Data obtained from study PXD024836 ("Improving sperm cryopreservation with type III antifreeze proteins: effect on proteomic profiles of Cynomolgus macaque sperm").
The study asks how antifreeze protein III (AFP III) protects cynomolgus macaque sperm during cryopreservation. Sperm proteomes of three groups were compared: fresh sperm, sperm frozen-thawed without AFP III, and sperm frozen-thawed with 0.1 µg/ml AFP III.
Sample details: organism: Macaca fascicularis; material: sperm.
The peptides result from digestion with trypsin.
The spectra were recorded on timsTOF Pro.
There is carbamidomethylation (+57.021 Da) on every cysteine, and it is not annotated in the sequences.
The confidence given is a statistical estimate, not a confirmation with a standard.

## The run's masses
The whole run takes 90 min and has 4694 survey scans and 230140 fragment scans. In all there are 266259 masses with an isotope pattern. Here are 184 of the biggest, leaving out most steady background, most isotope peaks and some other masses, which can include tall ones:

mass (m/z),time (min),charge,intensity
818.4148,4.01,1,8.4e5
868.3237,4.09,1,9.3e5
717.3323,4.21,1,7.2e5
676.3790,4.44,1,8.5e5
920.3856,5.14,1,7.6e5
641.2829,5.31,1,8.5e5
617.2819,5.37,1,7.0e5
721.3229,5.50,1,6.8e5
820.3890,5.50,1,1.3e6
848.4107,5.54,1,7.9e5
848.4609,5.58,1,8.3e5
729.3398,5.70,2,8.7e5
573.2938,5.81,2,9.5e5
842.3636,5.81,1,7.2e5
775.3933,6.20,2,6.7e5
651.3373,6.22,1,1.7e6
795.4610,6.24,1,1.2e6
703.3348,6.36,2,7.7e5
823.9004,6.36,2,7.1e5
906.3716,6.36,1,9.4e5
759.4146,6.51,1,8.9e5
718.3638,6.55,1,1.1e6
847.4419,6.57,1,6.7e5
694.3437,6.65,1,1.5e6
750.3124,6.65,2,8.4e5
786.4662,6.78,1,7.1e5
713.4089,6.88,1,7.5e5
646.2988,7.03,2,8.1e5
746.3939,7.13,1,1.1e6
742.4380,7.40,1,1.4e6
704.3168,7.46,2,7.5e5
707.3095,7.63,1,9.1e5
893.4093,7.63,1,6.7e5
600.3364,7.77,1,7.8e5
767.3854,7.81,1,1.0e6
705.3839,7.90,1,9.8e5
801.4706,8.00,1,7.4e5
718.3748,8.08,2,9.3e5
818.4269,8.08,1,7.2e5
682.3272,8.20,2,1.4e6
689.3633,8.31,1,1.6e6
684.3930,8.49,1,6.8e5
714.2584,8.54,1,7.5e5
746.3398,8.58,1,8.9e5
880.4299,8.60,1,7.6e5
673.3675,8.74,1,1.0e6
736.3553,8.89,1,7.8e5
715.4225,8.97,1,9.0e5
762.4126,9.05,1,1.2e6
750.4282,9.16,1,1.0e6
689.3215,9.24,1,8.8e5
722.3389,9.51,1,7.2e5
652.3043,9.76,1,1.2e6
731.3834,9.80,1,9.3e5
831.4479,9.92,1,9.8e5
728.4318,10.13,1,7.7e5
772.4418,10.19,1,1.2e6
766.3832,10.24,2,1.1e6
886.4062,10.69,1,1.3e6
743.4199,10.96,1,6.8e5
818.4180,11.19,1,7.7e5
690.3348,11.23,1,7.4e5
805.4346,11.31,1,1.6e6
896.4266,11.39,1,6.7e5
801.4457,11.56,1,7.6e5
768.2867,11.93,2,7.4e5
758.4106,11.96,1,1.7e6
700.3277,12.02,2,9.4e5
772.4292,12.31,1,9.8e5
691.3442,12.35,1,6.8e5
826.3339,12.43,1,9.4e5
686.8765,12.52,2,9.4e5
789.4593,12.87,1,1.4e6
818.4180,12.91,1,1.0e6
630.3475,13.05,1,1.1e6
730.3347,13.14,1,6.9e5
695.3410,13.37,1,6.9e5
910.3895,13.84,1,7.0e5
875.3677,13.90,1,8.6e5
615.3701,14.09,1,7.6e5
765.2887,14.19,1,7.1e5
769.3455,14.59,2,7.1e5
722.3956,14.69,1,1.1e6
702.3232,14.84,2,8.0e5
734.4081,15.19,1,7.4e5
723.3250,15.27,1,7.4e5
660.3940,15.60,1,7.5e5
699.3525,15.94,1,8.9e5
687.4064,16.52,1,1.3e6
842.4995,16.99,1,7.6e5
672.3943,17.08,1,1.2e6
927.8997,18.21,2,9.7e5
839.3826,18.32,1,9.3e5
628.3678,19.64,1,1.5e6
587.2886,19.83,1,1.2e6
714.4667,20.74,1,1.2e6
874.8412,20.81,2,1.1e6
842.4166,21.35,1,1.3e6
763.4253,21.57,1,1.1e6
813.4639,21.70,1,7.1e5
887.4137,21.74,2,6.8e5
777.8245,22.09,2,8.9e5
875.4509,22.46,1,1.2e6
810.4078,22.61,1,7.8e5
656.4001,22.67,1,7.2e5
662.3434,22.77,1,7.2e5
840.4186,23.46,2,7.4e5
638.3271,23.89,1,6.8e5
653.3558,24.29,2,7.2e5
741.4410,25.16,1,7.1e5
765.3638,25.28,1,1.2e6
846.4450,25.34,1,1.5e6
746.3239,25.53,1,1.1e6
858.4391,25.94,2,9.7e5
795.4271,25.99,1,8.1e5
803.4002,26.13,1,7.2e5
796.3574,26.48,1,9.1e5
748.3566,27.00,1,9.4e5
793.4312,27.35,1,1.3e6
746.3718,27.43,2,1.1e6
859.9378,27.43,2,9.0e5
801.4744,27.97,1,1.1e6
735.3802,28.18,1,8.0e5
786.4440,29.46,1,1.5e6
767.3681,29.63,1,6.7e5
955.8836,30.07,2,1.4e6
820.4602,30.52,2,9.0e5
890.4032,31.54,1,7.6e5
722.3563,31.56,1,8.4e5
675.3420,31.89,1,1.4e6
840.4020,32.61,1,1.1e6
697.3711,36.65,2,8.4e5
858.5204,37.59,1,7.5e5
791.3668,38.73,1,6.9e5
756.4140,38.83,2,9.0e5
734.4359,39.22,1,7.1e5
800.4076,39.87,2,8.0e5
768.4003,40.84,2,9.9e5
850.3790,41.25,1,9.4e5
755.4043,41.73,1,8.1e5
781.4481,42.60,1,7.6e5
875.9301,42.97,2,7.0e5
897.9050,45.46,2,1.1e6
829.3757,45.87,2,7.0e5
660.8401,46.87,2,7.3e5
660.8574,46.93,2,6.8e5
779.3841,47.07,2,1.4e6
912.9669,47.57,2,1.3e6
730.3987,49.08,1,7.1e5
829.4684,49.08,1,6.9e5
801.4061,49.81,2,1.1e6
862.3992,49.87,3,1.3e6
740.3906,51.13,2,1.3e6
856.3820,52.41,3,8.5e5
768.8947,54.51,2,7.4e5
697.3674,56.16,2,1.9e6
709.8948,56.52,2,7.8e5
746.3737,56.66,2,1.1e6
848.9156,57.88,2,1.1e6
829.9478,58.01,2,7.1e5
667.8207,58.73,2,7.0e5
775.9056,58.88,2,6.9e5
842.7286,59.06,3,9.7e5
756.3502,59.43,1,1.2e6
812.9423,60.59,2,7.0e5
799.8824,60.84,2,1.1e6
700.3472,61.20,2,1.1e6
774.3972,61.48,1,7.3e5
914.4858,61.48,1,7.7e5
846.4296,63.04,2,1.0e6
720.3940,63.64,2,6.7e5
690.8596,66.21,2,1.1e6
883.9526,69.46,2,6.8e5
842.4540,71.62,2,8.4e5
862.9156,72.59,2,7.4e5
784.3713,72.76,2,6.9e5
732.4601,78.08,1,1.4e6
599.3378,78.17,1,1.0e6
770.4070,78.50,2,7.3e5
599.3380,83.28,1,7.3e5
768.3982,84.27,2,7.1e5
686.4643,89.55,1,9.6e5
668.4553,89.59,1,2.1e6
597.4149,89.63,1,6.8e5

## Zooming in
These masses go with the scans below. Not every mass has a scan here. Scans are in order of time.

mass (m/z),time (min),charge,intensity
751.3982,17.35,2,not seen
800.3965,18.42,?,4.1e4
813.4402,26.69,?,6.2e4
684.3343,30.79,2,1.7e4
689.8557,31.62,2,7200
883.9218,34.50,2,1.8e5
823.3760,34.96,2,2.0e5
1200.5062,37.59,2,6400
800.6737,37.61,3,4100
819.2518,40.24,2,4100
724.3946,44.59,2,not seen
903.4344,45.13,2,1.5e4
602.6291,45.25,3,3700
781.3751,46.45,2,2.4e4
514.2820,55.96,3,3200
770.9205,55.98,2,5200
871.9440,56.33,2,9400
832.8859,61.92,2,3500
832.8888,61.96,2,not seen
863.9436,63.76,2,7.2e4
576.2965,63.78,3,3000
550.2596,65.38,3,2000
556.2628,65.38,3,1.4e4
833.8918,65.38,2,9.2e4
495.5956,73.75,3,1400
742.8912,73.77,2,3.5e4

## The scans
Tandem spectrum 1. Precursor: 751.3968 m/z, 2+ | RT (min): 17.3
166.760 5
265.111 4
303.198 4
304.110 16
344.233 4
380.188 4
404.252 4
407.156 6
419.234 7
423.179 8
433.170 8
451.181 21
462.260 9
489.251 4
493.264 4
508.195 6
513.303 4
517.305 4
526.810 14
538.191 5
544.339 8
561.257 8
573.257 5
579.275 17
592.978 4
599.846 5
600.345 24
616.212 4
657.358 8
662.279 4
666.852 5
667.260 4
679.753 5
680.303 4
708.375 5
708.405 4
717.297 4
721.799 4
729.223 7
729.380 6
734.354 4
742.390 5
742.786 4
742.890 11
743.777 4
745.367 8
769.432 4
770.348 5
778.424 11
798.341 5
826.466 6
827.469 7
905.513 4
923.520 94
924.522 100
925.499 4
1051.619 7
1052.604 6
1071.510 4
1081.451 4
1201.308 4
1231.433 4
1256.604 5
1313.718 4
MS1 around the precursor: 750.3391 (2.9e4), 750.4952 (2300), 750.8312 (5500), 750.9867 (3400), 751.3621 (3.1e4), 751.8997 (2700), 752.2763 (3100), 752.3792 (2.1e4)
Candidate: STDFKPGPQLQGVK, probability 0.99
Marked peaks:
924.522 → y9 iso1
923.520 → y9
451.181 → b4
579.275 → b5
304.110 → b3
742.890 → p-NH3^2
462.260 → y9^2
657.358 → y12^2
544.339 → y5
433.170 → b4-H2O
561.257 → b5-H2O
1051.619 → y10
826.466 → y8
1256.604 → b12
742.390 → p-H2O^2
599.846 → y11^2
303.198 → y3
1313.718 → y12
380.188 → internal PGPQ

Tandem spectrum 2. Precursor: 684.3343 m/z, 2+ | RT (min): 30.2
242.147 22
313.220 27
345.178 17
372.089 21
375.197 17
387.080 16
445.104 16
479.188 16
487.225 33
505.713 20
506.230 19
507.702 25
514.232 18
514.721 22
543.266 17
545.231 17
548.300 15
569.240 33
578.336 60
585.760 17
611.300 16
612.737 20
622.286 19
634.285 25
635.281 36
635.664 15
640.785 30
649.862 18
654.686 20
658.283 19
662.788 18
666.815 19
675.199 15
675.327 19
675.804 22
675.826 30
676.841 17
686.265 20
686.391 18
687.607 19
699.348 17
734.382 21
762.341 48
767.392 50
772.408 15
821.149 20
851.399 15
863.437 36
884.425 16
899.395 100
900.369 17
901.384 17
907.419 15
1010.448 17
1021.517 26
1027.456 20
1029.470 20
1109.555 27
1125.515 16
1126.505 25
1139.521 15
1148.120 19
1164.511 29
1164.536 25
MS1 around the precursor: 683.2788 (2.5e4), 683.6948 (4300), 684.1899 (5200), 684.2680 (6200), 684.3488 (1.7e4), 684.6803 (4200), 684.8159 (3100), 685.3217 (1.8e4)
Candidate: GALVQHQEWDGK, probability 0.99
Marked peaks:
899.395 → y7
762.341 → y6
863.437 → b8
487.225 → y4-H2O
675.826 → p-NH3^2
634.285 → y5
1164.536 → b10
1126.505 → y9
242.147 → b3
734.382 → b7
505.713 → y8-NH3^2
1027.456 → y8
675.327 → p-H2O^2
514.232 → y8^2
1010.448 → y8-NH3
611.300 → y10-H2O^2

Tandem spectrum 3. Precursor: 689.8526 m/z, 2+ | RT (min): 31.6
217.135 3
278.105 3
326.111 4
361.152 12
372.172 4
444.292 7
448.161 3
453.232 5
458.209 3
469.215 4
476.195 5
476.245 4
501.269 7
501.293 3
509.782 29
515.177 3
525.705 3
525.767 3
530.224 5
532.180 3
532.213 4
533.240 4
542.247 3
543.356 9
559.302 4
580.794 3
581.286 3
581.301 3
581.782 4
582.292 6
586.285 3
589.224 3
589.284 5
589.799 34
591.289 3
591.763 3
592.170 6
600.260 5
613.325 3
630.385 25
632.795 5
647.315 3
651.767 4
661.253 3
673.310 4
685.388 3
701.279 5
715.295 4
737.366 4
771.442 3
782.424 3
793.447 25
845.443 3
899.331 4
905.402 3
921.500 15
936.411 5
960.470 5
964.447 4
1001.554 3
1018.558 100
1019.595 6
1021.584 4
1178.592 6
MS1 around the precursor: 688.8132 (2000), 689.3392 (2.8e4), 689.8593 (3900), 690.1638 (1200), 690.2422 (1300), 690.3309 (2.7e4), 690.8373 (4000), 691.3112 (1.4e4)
Candidate: SLCPQYSVAVVR, probability 0.99
Marked peaks:
1018.558 → y9
589.799 → y10^2
509.782 → y9^2
793.447 → y7
630.385 → y6
921.500 → y8
361.152 → b3
543.356 → y5
501.269 → y9-NH3^2
444.292 → y4
1178.592 → y10
581.782 → y10-NH3^2 iso1
581.286 → y10-NH3^2
458.209 → b4
580.794 → y10-H2O^2

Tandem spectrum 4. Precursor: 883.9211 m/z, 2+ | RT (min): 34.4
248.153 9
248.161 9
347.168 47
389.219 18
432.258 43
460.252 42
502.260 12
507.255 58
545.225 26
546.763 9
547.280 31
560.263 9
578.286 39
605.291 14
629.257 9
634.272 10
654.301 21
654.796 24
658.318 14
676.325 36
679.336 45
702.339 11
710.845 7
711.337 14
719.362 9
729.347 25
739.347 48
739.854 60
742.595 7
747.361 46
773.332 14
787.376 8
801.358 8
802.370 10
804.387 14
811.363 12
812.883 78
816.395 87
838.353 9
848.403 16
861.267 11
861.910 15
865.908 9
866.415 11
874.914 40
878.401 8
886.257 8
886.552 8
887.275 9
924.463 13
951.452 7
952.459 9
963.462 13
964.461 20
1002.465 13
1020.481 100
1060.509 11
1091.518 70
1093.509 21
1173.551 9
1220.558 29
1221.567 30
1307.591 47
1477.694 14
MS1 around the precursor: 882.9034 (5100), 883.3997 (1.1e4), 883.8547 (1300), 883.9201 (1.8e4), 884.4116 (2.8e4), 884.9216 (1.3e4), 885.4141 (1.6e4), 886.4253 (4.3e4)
Candidate: AAFGLSEAGFHTACVTK, probability 0.99
Marked peaks:
1020.481 → y9
816.395 → y7
812.883 → y15^2
1091.518 → y10
739.854 → y14^2 iso1
507.255 → y4
739.347 → y14^2
1307.591 → y12
347.168 → b4
747.361 → b8
679.336 → y6
432.258 → a5
460.252 → b5
874.914 → p-H2O^2
578.286 → y5
676.325 → b7
547.280 → b6
1221.567 → y11 iso1
1220.558 → y11
729.347 → b8-H2O
654.301 → y12^2
848.403 → y16^2
658.318 → b7-H2O
804.387 → b9
1477.694 → y14
963.462 → y8
1002.465 → y9-H2O
952.459 → b10 iso1
719.362 → a8
248.161 → y2
951.452 → b10
710.845 → y13^2

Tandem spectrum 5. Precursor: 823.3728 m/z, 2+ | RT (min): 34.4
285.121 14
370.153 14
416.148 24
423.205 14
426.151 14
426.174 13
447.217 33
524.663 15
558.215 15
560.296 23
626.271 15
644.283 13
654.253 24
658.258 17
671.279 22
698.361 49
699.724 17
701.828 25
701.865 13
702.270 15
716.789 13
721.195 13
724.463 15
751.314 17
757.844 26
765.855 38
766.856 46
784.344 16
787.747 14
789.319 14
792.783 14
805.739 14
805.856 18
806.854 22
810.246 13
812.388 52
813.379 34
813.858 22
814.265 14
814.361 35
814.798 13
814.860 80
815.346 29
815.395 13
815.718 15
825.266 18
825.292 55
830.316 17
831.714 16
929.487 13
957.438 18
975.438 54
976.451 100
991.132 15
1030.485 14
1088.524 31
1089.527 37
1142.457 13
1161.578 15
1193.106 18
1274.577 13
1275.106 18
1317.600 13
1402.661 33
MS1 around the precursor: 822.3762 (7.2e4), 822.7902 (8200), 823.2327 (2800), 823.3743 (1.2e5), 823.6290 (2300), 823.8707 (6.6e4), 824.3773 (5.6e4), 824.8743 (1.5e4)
Candidate: DQGADAIYDHINEGK, probability 0.99
Marked peaks:
814.860 → p-NH3^2
975.438 → y8
812.388 → y7
765.855 → y14^2
1089.527 → y9 iso1
814.361 → p-H2O^2
447.217 → y4
1402.661 → y13
1088.524 → y9
701.828 → y13^2
560.296 → y5
957.438 → y8-H2O
558.215 → b6
1274.577 → y11

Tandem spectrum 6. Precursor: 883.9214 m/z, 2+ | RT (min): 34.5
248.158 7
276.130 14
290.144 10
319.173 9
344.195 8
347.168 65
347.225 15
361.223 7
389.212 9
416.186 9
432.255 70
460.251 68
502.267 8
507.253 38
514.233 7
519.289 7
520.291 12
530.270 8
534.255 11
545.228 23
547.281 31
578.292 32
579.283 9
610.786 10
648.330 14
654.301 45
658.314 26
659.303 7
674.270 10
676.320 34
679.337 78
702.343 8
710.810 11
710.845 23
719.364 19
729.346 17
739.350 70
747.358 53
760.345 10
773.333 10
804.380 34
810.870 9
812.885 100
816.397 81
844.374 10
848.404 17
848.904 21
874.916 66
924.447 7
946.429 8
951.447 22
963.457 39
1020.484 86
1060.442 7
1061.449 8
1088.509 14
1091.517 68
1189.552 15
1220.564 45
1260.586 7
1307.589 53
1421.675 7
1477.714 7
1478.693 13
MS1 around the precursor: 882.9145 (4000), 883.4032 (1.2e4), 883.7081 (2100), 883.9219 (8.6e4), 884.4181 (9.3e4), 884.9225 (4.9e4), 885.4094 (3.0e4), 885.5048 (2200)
Same precursor as scan 4 and at about the same time. Shared peaks include scan 4's y10, y11, y12, y12^2, y13^2, y14^2, y15^2 and y16^2.
Candidate: AAFGLSEAGFHTACVTK, probability 0.99
Marked peaks:
812.885 → y15^2
1020.484 → y9
816.397 → y7
679.337 → y6
432.255 → a5
739.350 → y14^2
460.251 → b5
1091.517 → y10
874.916 → p-H2O^2
347.168 → b4
747.358 → b8
1307.589 → y12
654.301 → y12^2
1220.564 → y11
963.457 → y8
507.253 → y4
804.380 → b9
676.320 → b7
578.292 → y5
547.281 → b6
658.314 → b7-H2O
710.845 → y13^2
951.447 → b10
848.904 → y16^2 iso1
719.364 → a8
729.346 → b8-H2O
848.404 → y16^2
347.225 → y3
1189.552 → b12
1088.509 → b11
648.330 → a7
276.130 → internal AFG
710.810 → b14^2
760.345 → b15^2
610.786 → y11^2
290.144 → b3
389.212 → internal AFGL
810.870 → b16^2
319.173 → a4
946.429 → y8-NH3
1260.586 → b13
248.158 → y2
519.289 → a6

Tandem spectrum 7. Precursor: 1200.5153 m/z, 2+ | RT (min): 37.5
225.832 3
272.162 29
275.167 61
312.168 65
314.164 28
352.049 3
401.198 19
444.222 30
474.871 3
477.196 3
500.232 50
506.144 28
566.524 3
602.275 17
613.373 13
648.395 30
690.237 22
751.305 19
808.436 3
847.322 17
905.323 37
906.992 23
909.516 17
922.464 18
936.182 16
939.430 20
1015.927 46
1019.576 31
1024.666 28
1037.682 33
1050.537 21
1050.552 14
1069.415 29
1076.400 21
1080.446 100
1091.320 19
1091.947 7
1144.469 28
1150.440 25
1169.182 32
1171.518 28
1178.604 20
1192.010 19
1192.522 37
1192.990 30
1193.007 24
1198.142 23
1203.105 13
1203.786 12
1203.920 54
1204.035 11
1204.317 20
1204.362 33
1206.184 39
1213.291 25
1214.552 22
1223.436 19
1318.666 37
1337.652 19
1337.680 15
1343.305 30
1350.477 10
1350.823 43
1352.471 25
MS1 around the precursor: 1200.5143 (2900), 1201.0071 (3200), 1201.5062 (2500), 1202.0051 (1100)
Candidate: LEAGEECDCGTQQNCFLLGAK, probability 0.90
Marked peaks:
275.167 → y3
500.232 → b5
1192.522 → p-NH3^2 iso1
1318.666 → y12-H2O
648.395 → y6
314.164 → b3
1050.537 → y9
1178.604 → y10
1192.010 → p-NH3^2
922.464 → y8
1350.477 → b12
808.436 → y7

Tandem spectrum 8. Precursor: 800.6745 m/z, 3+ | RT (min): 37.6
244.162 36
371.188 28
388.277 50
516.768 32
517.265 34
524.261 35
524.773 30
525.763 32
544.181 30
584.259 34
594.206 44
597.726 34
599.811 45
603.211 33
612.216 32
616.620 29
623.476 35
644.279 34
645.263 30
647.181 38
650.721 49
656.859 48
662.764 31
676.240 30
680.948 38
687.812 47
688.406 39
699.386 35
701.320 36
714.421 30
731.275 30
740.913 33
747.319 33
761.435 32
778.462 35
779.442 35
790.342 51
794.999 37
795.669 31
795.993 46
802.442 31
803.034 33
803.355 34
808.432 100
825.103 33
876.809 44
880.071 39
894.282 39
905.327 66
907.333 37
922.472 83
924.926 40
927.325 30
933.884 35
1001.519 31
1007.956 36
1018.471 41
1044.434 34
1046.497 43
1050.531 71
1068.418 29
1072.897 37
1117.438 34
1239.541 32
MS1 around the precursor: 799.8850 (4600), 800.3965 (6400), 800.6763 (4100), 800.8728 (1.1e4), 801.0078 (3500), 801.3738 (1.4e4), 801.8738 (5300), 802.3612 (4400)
Same neutral mass as scan 7, in a different charge state and at about the same time. The peaks in common include that scan's y7, y8 and y9.
Candidate: LEAGEECDCGTQQNCFLLGAK, probability 0.60
Marked peaks:
808.432 → y7
922.472 → y8
1050.531 → y9
794.999 → p-NH3^3
525.763 → y9^2
371.188 → b4

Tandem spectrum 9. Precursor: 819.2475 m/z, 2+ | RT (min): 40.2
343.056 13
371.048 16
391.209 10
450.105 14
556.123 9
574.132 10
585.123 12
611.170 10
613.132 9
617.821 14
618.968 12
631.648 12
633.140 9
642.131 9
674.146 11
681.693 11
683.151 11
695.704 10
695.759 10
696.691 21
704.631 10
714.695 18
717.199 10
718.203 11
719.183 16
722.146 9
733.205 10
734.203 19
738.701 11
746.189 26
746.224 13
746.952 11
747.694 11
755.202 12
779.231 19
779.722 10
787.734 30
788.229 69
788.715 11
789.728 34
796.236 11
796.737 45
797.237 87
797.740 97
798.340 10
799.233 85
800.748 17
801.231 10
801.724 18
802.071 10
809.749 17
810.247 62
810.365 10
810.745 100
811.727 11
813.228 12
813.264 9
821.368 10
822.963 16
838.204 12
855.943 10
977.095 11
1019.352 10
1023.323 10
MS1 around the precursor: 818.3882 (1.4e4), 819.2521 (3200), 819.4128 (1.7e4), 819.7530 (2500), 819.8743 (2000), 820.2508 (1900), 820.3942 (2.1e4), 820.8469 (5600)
Candidate: not identified

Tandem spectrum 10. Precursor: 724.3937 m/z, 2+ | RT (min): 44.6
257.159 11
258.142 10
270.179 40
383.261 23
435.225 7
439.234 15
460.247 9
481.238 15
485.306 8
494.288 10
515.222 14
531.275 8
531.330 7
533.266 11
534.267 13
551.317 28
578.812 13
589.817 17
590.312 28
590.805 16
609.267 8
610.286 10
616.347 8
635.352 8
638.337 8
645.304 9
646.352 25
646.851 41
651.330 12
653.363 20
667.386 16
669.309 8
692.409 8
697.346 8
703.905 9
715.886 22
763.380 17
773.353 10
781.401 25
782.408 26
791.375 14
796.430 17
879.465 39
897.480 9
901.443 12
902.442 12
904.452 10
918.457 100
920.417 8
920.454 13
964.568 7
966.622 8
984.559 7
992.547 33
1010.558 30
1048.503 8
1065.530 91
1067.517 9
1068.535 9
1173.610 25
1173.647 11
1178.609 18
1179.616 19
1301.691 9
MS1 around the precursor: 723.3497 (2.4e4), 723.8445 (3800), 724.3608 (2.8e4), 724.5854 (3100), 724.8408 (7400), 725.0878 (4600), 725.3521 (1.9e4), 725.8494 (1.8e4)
Candidate: (+42.01)-VKLWASAFGGEIK, probability 0.30
Marked peaks:
1065.530 → y10
270.179 → b2
879.465 → y9
383.261 → b3
715.886 → p-NH3^2
1179.616 → y11 iso1
1178.609 → y11
589.817 → y11^2
791.375 → y8-NH3
533.266 → y10^2
1301.691 → b12
1048.503 → y10-NH3

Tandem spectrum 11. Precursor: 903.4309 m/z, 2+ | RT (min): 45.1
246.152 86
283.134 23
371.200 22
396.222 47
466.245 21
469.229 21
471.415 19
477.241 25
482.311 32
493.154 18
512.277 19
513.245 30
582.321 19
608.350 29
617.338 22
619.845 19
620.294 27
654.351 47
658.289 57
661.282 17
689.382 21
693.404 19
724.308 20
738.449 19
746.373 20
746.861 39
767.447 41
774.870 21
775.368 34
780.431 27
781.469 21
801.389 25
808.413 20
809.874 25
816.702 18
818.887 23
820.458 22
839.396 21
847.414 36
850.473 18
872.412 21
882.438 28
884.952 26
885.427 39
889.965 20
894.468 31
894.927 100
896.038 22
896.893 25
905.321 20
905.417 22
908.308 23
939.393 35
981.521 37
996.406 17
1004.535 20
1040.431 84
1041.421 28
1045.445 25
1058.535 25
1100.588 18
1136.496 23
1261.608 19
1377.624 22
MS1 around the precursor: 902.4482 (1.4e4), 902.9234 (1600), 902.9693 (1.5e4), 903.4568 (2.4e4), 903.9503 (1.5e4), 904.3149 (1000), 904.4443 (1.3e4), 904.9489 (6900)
Candidate: IGSGPQLLTHYYDDAR, probability 0.45
Marked peaks:
894.927 → p-NH3^2
246.152 → y2
1040.431 → y8
396.222 → internal GPQL
939.393 → y7
775.368 → y13^2 iso1
809.874 → y14-NH3^2
1136.496 → y9-NH3
1377.624 → y11-NH3
774.870 → y13^2
1004.535 → b10
746.373 → y12^2
850.473 → b9-NH3

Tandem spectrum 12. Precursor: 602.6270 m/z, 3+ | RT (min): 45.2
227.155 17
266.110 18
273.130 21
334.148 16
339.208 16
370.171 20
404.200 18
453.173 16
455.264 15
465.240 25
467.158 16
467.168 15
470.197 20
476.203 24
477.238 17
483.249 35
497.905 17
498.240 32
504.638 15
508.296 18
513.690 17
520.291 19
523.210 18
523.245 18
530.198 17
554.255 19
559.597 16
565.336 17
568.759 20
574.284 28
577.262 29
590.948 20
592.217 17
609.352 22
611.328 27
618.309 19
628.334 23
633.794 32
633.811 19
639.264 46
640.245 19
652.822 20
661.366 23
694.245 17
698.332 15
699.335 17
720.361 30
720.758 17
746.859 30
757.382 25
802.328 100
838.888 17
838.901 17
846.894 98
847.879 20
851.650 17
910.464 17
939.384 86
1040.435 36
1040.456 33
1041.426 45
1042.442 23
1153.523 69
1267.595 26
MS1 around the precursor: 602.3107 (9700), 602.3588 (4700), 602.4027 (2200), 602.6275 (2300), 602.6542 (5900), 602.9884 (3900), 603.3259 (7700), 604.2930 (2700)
Candidate: IGSGPQLLTHYYDDAR, probability 0.99
Marked peaks:
802.328 → y6
846.894 → y15^2
939.384 → y7
1153.523 → y9
639.264 → y5
1040.435 → y8
577.262 → y9^2
476.203 → y4
370.171 → internal SGPQ
470.197 → y7^2
633.811 → y10^2
523.245 → b6-NH3

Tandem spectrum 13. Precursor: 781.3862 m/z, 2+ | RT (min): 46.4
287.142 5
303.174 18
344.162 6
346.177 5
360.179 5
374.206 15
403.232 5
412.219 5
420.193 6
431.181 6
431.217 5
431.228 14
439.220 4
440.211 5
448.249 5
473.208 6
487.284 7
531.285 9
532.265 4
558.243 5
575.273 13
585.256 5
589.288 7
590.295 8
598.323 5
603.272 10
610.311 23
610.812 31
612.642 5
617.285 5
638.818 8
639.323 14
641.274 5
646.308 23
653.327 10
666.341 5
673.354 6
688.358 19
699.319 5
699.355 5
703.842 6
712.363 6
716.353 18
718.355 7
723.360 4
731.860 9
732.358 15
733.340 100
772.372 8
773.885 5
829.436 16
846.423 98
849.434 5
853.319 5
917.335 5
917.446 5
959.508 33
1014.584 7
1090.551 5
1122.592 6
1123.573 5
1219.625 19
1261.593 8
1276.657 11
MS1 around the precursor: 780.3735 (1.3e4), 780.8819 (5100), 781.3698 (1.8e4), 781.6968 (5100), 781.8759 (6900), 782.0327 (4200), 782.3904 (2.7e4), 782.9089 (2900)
Candidate: VGEGPYLISDLDQR, probability 0.99
Marked peaks:
733.340 → y6
846.423 → y7
959.508 → y8
610.812 → y10^2 iso1
646.308 → y5
610.311 → y10^2
1219.625 → y10
688.358 → a7
303.174 → y2
716.353 → b7
829.436 → b8
732.358 → y13^2 iso1
374.206 → internal PYL
431.228 → internal GPYL
575.273 → a6
1276.657 → y11
603.272 → b6
531.285 → y4
731.860 → y13^2
638.818 → y11^2
487.284 → internal PYLI
585.256 → b6-H2O
440.211 → b5

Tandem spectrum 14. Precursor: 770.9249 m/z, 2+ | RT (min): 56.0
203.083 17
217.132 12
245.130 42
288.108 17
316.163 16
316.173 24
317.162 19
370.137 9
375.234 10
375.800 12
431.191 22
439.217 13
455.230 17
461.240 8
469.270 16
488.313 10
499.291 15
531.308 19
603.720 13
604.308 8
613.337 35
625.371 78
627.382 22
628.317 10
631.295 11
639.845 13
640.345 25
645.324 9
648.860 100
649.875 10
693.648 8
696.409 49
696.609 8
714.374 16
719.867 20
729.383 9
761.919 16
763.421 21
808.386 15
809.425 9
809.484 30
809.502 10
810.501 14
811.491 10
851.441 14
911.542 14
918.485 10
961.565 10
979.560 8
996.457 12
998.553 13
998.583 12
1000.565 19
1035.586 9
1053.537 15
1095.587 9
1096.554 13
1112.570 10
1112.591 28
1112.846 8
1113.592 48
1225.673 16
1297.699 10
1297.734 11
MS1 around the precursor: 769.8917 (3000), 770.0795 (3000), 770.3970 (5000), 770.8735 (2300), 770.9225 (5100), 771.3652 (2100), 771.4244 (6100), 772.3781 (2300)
Candidate: LMALDSTIAHLSLR, probability 0.99
Marked peaks:
648.860 → y12^2
625.371 → y5
696.409 → y6
245.130 → b2
613.337 → y11^2
1112.591 → y10
640.345 → y12-NH3^2
316.173 → b3
431.191 → internal MALD
203.083 → internal MA
714.374 → y13^2
1225.673 → y11
761.919 → p-H2O^2
316.163 → internal MAL
1053.537 → b10
499.291 → y9^2
639.845 → y12-H2O^2
217.132 → a2
631.295 → b6
488.313 → y4
809.502 → y7
375.234 → y3
1095.587 → y10-NH3
979.560 → y9-H2O

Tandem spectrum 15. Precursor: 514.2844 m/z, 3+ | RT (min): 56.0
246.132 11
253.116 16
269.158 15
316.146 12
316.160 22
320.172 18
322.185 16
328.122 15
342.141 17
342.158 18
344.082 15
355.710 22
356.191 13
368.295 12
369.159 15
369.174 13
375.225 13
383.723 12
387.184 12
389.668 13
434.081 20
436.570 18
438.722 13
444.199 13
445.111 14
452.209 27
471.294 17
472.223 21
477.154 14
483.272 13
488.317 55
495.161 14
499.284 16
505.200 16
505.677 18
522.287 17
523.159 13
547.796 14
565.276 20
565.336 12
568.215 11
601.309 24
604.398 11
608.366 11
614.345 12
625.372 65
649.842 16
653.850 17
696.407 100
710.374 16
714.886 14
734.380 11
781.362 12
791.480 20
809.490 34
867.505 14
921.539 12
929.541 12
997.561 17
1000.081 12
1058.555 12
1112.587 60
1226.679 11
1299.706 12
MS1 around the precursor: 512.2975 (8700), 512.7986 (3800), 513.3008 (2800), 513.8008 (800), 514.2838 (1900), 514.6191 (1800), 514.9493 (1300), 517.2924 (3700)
Same neutral mass as scan 14, in a different charge state and at about the same time. Recurring here: that scan's y3, y4, y5, y6, y7, y9^2 and y10.
Candidate: LMALDSTIAHLSLR, probability 0.90
Marked peaks:
696.407 → y6
625.372 → y5
1112.587 → y10
488.317 → y4
809.490 → y7
316.160 → b3
791.480 → y7-H2O
997.561 → y9
471.294 → y4-NH3
499.284 → y9^2
322.185 → internal IAH
547.796 → y10-H2O^2
375.225 → y3
387.184 → internal ALDS
316.146 → internal LDS

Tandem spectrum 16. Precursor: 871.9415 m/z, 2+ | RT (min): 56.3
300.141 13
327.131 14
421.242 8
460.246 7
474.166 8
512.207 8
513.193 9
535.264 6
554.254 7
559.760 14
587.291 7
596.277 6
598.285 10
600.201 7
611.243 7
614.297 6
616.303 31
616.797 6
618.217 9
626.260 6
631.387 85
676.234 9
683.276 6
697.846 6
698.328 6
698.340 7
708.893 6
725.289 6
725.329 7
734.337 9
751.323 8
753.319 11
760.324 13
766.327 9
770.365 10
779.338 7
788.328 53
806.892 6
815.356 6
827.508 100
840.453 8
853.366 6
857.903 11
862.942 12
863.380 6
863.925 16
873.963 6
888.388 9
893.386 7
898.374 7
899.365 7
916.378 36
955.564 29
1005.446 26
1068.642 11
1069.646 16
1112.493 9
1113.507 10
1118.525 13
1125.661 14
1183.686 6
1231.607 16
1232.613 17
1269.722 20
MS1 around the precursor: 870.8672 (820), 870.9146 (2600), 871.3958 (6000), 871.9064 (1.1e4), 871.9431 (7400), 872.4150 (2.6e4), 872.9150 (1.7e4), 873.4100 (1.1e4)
Candidate: YYM(+15.99)SGGLQPVPIVFR, probability 0.99
Marked peaks:
827.508 → y7
631.387 → y5
788.328 → b7
916.378 → b8
955.564 → y8
1269.722 → y12
1125.661 → y10
327.131 → b2
760.324 → a7
862.942 → p-H2O^2
1068.642 → y9
888.388 → a8
618.217 → b5
1112.493 → b10
474.166 → b3
898.374 → b8-H2O
611.243 → b6-CH4SO
600.201 → b5-H2O
899.365 → b8-NH3

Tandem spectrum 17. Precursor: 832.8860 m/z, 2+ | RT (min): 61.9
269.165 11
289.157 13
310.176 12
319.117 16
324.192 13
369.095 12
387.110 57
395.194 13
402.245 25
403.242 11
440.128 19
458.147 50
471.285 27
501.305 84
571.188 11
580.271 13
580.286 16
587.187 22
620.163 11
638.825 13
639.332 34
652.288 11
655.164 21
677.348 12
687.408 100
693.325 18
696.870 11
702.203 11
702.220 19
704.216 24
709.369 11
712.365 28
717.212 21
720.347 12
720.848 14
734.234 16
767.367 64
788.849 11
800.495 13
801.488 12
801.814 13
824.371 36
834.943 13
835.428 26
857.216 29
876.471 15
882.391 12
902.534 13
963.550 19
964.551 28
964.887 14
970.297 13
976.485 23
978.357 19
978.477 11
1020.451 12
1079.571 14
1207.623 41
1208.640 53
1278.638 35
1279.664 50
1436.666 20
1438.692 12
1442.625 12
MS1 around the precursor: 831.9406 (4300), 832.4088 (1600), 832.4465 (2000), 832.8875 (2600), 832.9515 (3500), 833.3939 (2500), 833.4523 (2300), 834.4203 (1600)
Candidate: no confident match

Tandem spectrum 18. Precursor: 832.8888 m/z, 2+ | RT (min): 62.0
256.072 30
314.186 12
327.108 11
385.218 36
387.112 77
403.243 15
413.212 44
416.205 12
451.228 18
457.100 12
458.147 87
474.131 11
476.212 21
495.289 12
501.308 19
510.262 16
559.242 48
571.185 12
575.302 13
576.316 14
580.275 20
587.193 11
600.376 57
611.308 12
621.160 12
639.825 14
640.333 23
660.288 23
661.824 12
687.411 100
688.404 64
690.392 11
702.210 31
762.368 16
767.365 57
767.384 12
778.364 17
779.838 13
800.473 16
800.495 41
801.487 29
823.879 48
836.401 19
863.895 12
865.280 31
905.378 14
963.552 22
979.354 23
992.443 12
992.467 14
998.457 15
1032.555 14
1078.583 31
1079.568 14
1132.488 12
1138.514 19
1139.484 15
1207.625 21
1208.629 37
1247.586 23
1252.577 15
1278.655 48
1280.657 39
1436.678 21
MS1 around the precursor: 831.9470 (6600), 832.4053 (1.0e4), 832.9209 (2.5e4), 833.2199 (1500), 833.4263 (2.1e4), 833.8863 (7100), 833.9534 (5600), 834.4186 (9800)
Candidate: no confident match

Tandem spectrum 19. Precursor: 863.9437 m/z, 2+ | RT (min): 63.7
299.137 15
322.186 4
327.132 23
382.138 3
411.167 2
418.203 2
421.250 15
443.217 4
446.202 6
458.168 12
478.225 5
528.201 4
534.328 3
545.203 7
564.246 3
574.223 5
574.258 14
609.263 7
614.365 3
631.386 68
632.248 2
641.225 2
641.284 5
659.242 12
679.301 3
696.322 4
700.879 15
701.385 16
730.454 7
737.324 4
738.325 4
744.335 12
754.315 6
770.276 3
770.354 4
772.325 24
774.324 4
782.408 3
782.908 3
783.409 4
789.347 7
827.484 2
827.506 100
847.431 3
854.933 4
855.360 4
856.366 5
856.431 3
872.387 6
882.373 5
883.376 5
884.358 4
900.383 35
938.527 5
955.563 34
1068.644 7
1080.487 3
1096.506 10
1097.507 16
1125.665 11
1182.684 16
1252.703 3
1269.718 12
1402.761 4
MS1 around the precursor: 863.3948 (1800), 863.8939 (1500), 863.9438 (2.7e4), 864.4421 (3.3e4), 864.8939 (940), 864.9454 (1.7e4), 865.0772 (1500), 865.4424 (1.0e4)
Relative to scan 16, the neutral mass is about 16.00 Da lighter. Shared peaks include that scan's b2, y5, y7, y8, y9, y10 and y12. Shifted by that mass: that scan's b3 to 458.168, b7 to 772.325, b8 to 900.383, b10 to 1096.506.
Candidate: YYMSGGLQPVPIVFR, probability 0.99
Marked peaks:
827.506 → y7
631.386 → y5
900.383 → b8
955.563 → y8
772.325 → b7
327.132 → b2
701.385 → y13^2 iso1
1182.684 → y11
299.137 → a2
700.879 → y13^2
421.250 → y3
659.242 → b6
744.335 → a7
458.168 → b3
1269.718 → y12
1125.665 → y10
1096.506 → b10
1068.644 → y9
545.203 → b4
730.454 → y6
754.315 → b7-H2O
872.387 → a8
883.376 → b8-H2O iso1
938.527 → y8-NH3
882.373 → b8-H2O
854.933 → p-H2O^2
322.186 → y2
783.409 → y14^2 iso2
382.138 → internal YMS
614.365 → y5-NH3
1252.703 → y12-NH3
782.908 → y14^2 iso1
782.408 → y14^2
641.225 → b6-H2O

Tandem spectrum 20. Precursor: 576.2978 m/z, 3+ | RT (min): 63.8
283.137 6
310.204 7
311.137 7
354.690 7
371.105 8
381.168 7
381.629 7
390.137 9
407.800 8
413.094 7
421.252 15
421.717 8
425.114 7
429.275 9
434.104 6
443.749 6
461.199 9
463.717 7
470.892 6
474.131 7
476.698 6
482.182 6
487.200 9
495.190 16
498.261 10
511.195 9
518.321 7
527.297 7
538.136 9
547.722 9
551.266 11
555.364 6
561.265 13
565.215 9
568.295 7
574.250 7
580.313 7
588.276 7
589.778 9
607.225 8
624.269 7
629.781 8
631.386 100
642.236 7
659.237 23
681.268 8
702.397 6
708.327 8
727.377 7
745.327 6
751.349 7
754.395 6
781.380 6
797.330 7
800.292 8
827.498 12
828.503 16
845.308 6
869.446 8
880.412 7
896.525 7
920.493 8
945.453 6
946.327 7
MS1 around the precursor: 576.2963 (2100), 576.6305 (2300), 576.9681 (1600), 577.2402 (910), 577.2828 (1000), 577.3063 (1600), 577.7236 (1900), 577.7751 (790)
The same neutral mass and time as scan 19, whose b6, y3, y5 and y7 recur. So it is probably the same peptide, although on its own this scan gives no match.
Candidate: not identified

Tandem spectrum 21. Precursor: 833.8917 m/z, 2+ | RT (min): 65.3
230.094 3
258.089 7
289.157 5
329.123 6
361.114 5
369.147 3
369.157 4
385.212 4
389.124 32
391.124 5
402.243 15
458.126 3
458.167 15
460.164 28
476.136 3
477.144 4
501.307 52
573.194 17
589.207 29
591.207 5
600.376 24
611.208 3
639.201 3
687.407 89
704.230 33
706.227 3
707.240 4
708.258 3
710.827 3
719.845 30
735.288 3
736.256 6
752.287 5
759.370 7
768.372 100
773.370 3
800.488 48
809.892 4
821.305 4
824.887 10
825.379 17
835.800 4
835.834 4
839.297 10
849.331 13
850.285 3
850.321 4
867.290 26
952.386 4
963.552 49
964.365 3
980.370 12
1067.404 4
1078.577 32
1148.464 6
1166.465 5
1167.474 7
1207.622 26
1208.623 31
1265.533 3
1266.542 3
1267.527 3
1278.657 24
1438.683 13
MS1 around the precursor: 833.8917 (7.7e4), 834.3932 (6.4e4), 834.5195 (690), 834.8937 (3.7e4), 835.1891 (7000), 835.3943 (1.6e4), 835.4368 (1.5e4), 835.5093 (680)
Candidate: MPCAEDYLSVVLNR, probability 0.99
Marked peaks:
768.372 → y13^2
687.407 → y6
501.307 → y4
963.552 → y8
800.488 → y7
704.230 → b6
1078.577 → y9
389.124 → b3
1208.623 → y10 iso1
719.845 → y12^2
589.207 → b5
460.164 → b4
1207.622 → y10
867.290 → b7
600.376 → y5
1278.657 → y11
825.379 → p-NH3^2
573.194 → internal PCAED
458.167 → internal PCAE
402.243 → y3
1438.683 → y12
980.370 → b8
824.887 → p-H2O^2
839.297 → a7
759.370 → y13-H2O^2
1167.474 → b10 iso1
258.089 → internal PC
329.123 → internal PCA
736.256 → internal PCAEDY
1148.464 → b10-H2O
1166.465 → b10
289.157 → y2
361.114 → internal CAE
385.212 → y3-NH3
1067.404 → b9
952.386 → a8
476.136 → internal CAED
1266.542 → b11 iso1
1265.533 → b11
230.094 → internal PC-CO

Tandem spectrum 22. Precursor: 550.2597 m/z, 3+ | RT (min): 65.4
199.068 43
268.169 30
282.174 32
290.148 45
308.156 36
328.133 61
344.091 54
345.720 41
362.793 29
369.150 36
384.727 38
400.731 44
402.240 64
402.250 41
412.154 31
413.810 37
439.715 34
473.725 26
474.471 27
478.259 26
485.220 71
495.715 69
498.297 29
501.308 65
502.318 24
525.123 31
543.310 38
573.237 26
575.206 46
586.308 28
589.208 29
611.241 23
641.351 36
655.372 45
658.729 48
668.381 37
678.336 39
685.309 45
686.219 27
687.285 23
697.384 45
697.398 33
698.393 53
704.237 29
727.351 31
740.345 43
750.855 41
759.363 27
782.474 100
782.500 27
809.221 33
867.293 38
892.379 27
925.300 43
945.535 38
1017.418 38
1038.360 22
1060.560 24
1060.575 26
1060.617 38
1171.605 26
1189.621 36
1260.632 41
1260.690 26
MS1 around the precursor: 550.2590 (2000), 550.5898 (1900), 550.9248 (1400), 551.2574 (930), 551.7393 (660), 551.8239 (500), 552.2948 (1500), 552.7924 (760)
Relative to scan 21, this peptide measures about 18.01 Da lighter. Shared peaks include scan 21's b5, b6, b7, y3 and y4. Shifted by that mass, divided by the ion's charge: scan 21's y8 to 945.535, y9 to 1060.575, y10 to 1189.621, y13^2 to 759.363.
Candidate: MPCAEDYLS(-18.01)VVLNR, probability 0.85
Marked peaks:
501.308 → y4
402.250 → y3
750.855 → y13-NH3^2
867.293 → b7
945.535 → y8
1189.621 → y10
704.237 → b6
589.208 → b5
586.308 → y10-H2O^2
686.219 → b6-H2O
759.363 → y13^2
782.500 → y7
1060.575 → y9
1171.605 → y10-H2O

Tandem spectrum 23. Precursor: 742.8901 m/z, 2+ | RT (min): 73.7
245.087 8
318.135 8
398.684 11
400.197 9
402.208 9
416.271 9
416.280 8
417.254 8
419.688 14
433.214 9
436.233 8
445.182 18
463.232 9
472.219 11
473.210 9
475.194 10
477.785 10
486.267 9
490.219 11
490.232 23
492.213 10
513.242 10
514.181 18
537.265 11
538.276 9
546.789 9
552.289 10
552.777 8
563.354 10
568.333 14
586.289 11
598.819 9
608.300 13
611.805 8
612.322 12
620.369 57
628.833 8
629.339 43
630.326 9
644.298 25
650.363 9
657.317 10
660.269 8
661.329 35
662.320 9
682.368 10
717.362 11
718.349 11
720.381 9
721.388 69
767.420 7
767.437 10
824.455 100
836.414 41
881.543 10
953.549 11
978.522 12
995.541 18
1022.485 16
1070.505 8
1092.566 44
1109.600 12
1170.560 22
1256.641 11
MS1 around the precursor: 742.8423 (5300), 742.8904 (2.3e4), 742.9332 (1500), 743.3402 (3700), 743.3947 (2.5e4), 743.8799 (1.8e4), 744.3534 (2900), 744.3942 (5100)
Candidate: DIFNK(+43.01)GFGFGLVK, probability 0.90
Marked peaks:
824.455 → y8
620.369 → y6
1092.566 → y10-NH3
661.329 → b5
644.298 → b5-NH3
490.232 → b4
995.541 → y9
1109.600 → y10
978.522 → y9-NH3
472.219 → b4-H2O
718.349 → b6
767.437 → y7
563.354 → y5
473.210 → b4-NH3
433.214 → b7^2
546.789 → y10-NH3^2
611.805 → b11-NH3^2
628.833 → y11^2
416.280 → y4

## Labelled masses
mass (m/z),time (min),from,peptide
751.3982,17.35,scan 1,STDFKPGPQLQGVK
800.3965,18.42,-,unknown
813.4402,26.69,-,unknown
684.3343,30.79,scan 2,GALVQHQEWDGK
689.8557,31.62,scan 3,SLCPQYSVAVVR
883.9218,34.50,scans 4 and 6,AAFGLSEAGFHTACVTK
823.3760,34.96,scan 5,DQGADAIYDHINEGK
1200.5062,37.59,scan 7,LEAGEECDCGTQQNCFLLGAK
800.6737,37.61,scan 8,LEAGEECDCGTQQNCFLLGAK (uncertain)
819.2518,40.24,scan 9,unknown
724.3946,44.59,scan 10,(+42.01)-VKLWASAFGGEIK (only a guess)
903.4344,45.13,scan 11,IGSGPQLLTHYYDDAR (only a guess)
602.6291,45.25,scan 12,IGSGPQLLTHYYDDAR
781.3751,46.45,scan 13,VGEGPYLISDLDQR
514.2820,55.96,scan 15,LMALDSTIAHLSLR
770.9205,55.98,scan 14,LMALDSTIAHLSLR
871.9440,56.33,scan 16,YYM(+15.99)SGGLQPVPIVFR
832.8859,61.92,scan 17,unknown
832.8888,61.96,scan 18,unknown
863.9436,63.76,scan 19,YYMSGGLQPVPIVFR
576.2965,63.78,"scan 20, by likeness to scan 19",YYMSGGLQPVPIVFR
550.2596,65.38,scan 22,MPCAEDYLS(-18.01)VVLNR
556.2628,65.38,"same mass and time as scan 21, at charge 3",MPCAEDYLSVVLNR
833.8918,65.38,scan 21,MPCAEDYLSVVLNR
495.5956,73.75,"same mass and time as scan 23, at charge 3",DIFNK(+43.01)GFGFGLVK
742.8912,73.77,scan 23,DIFNK(+43.01)GFGFGLVK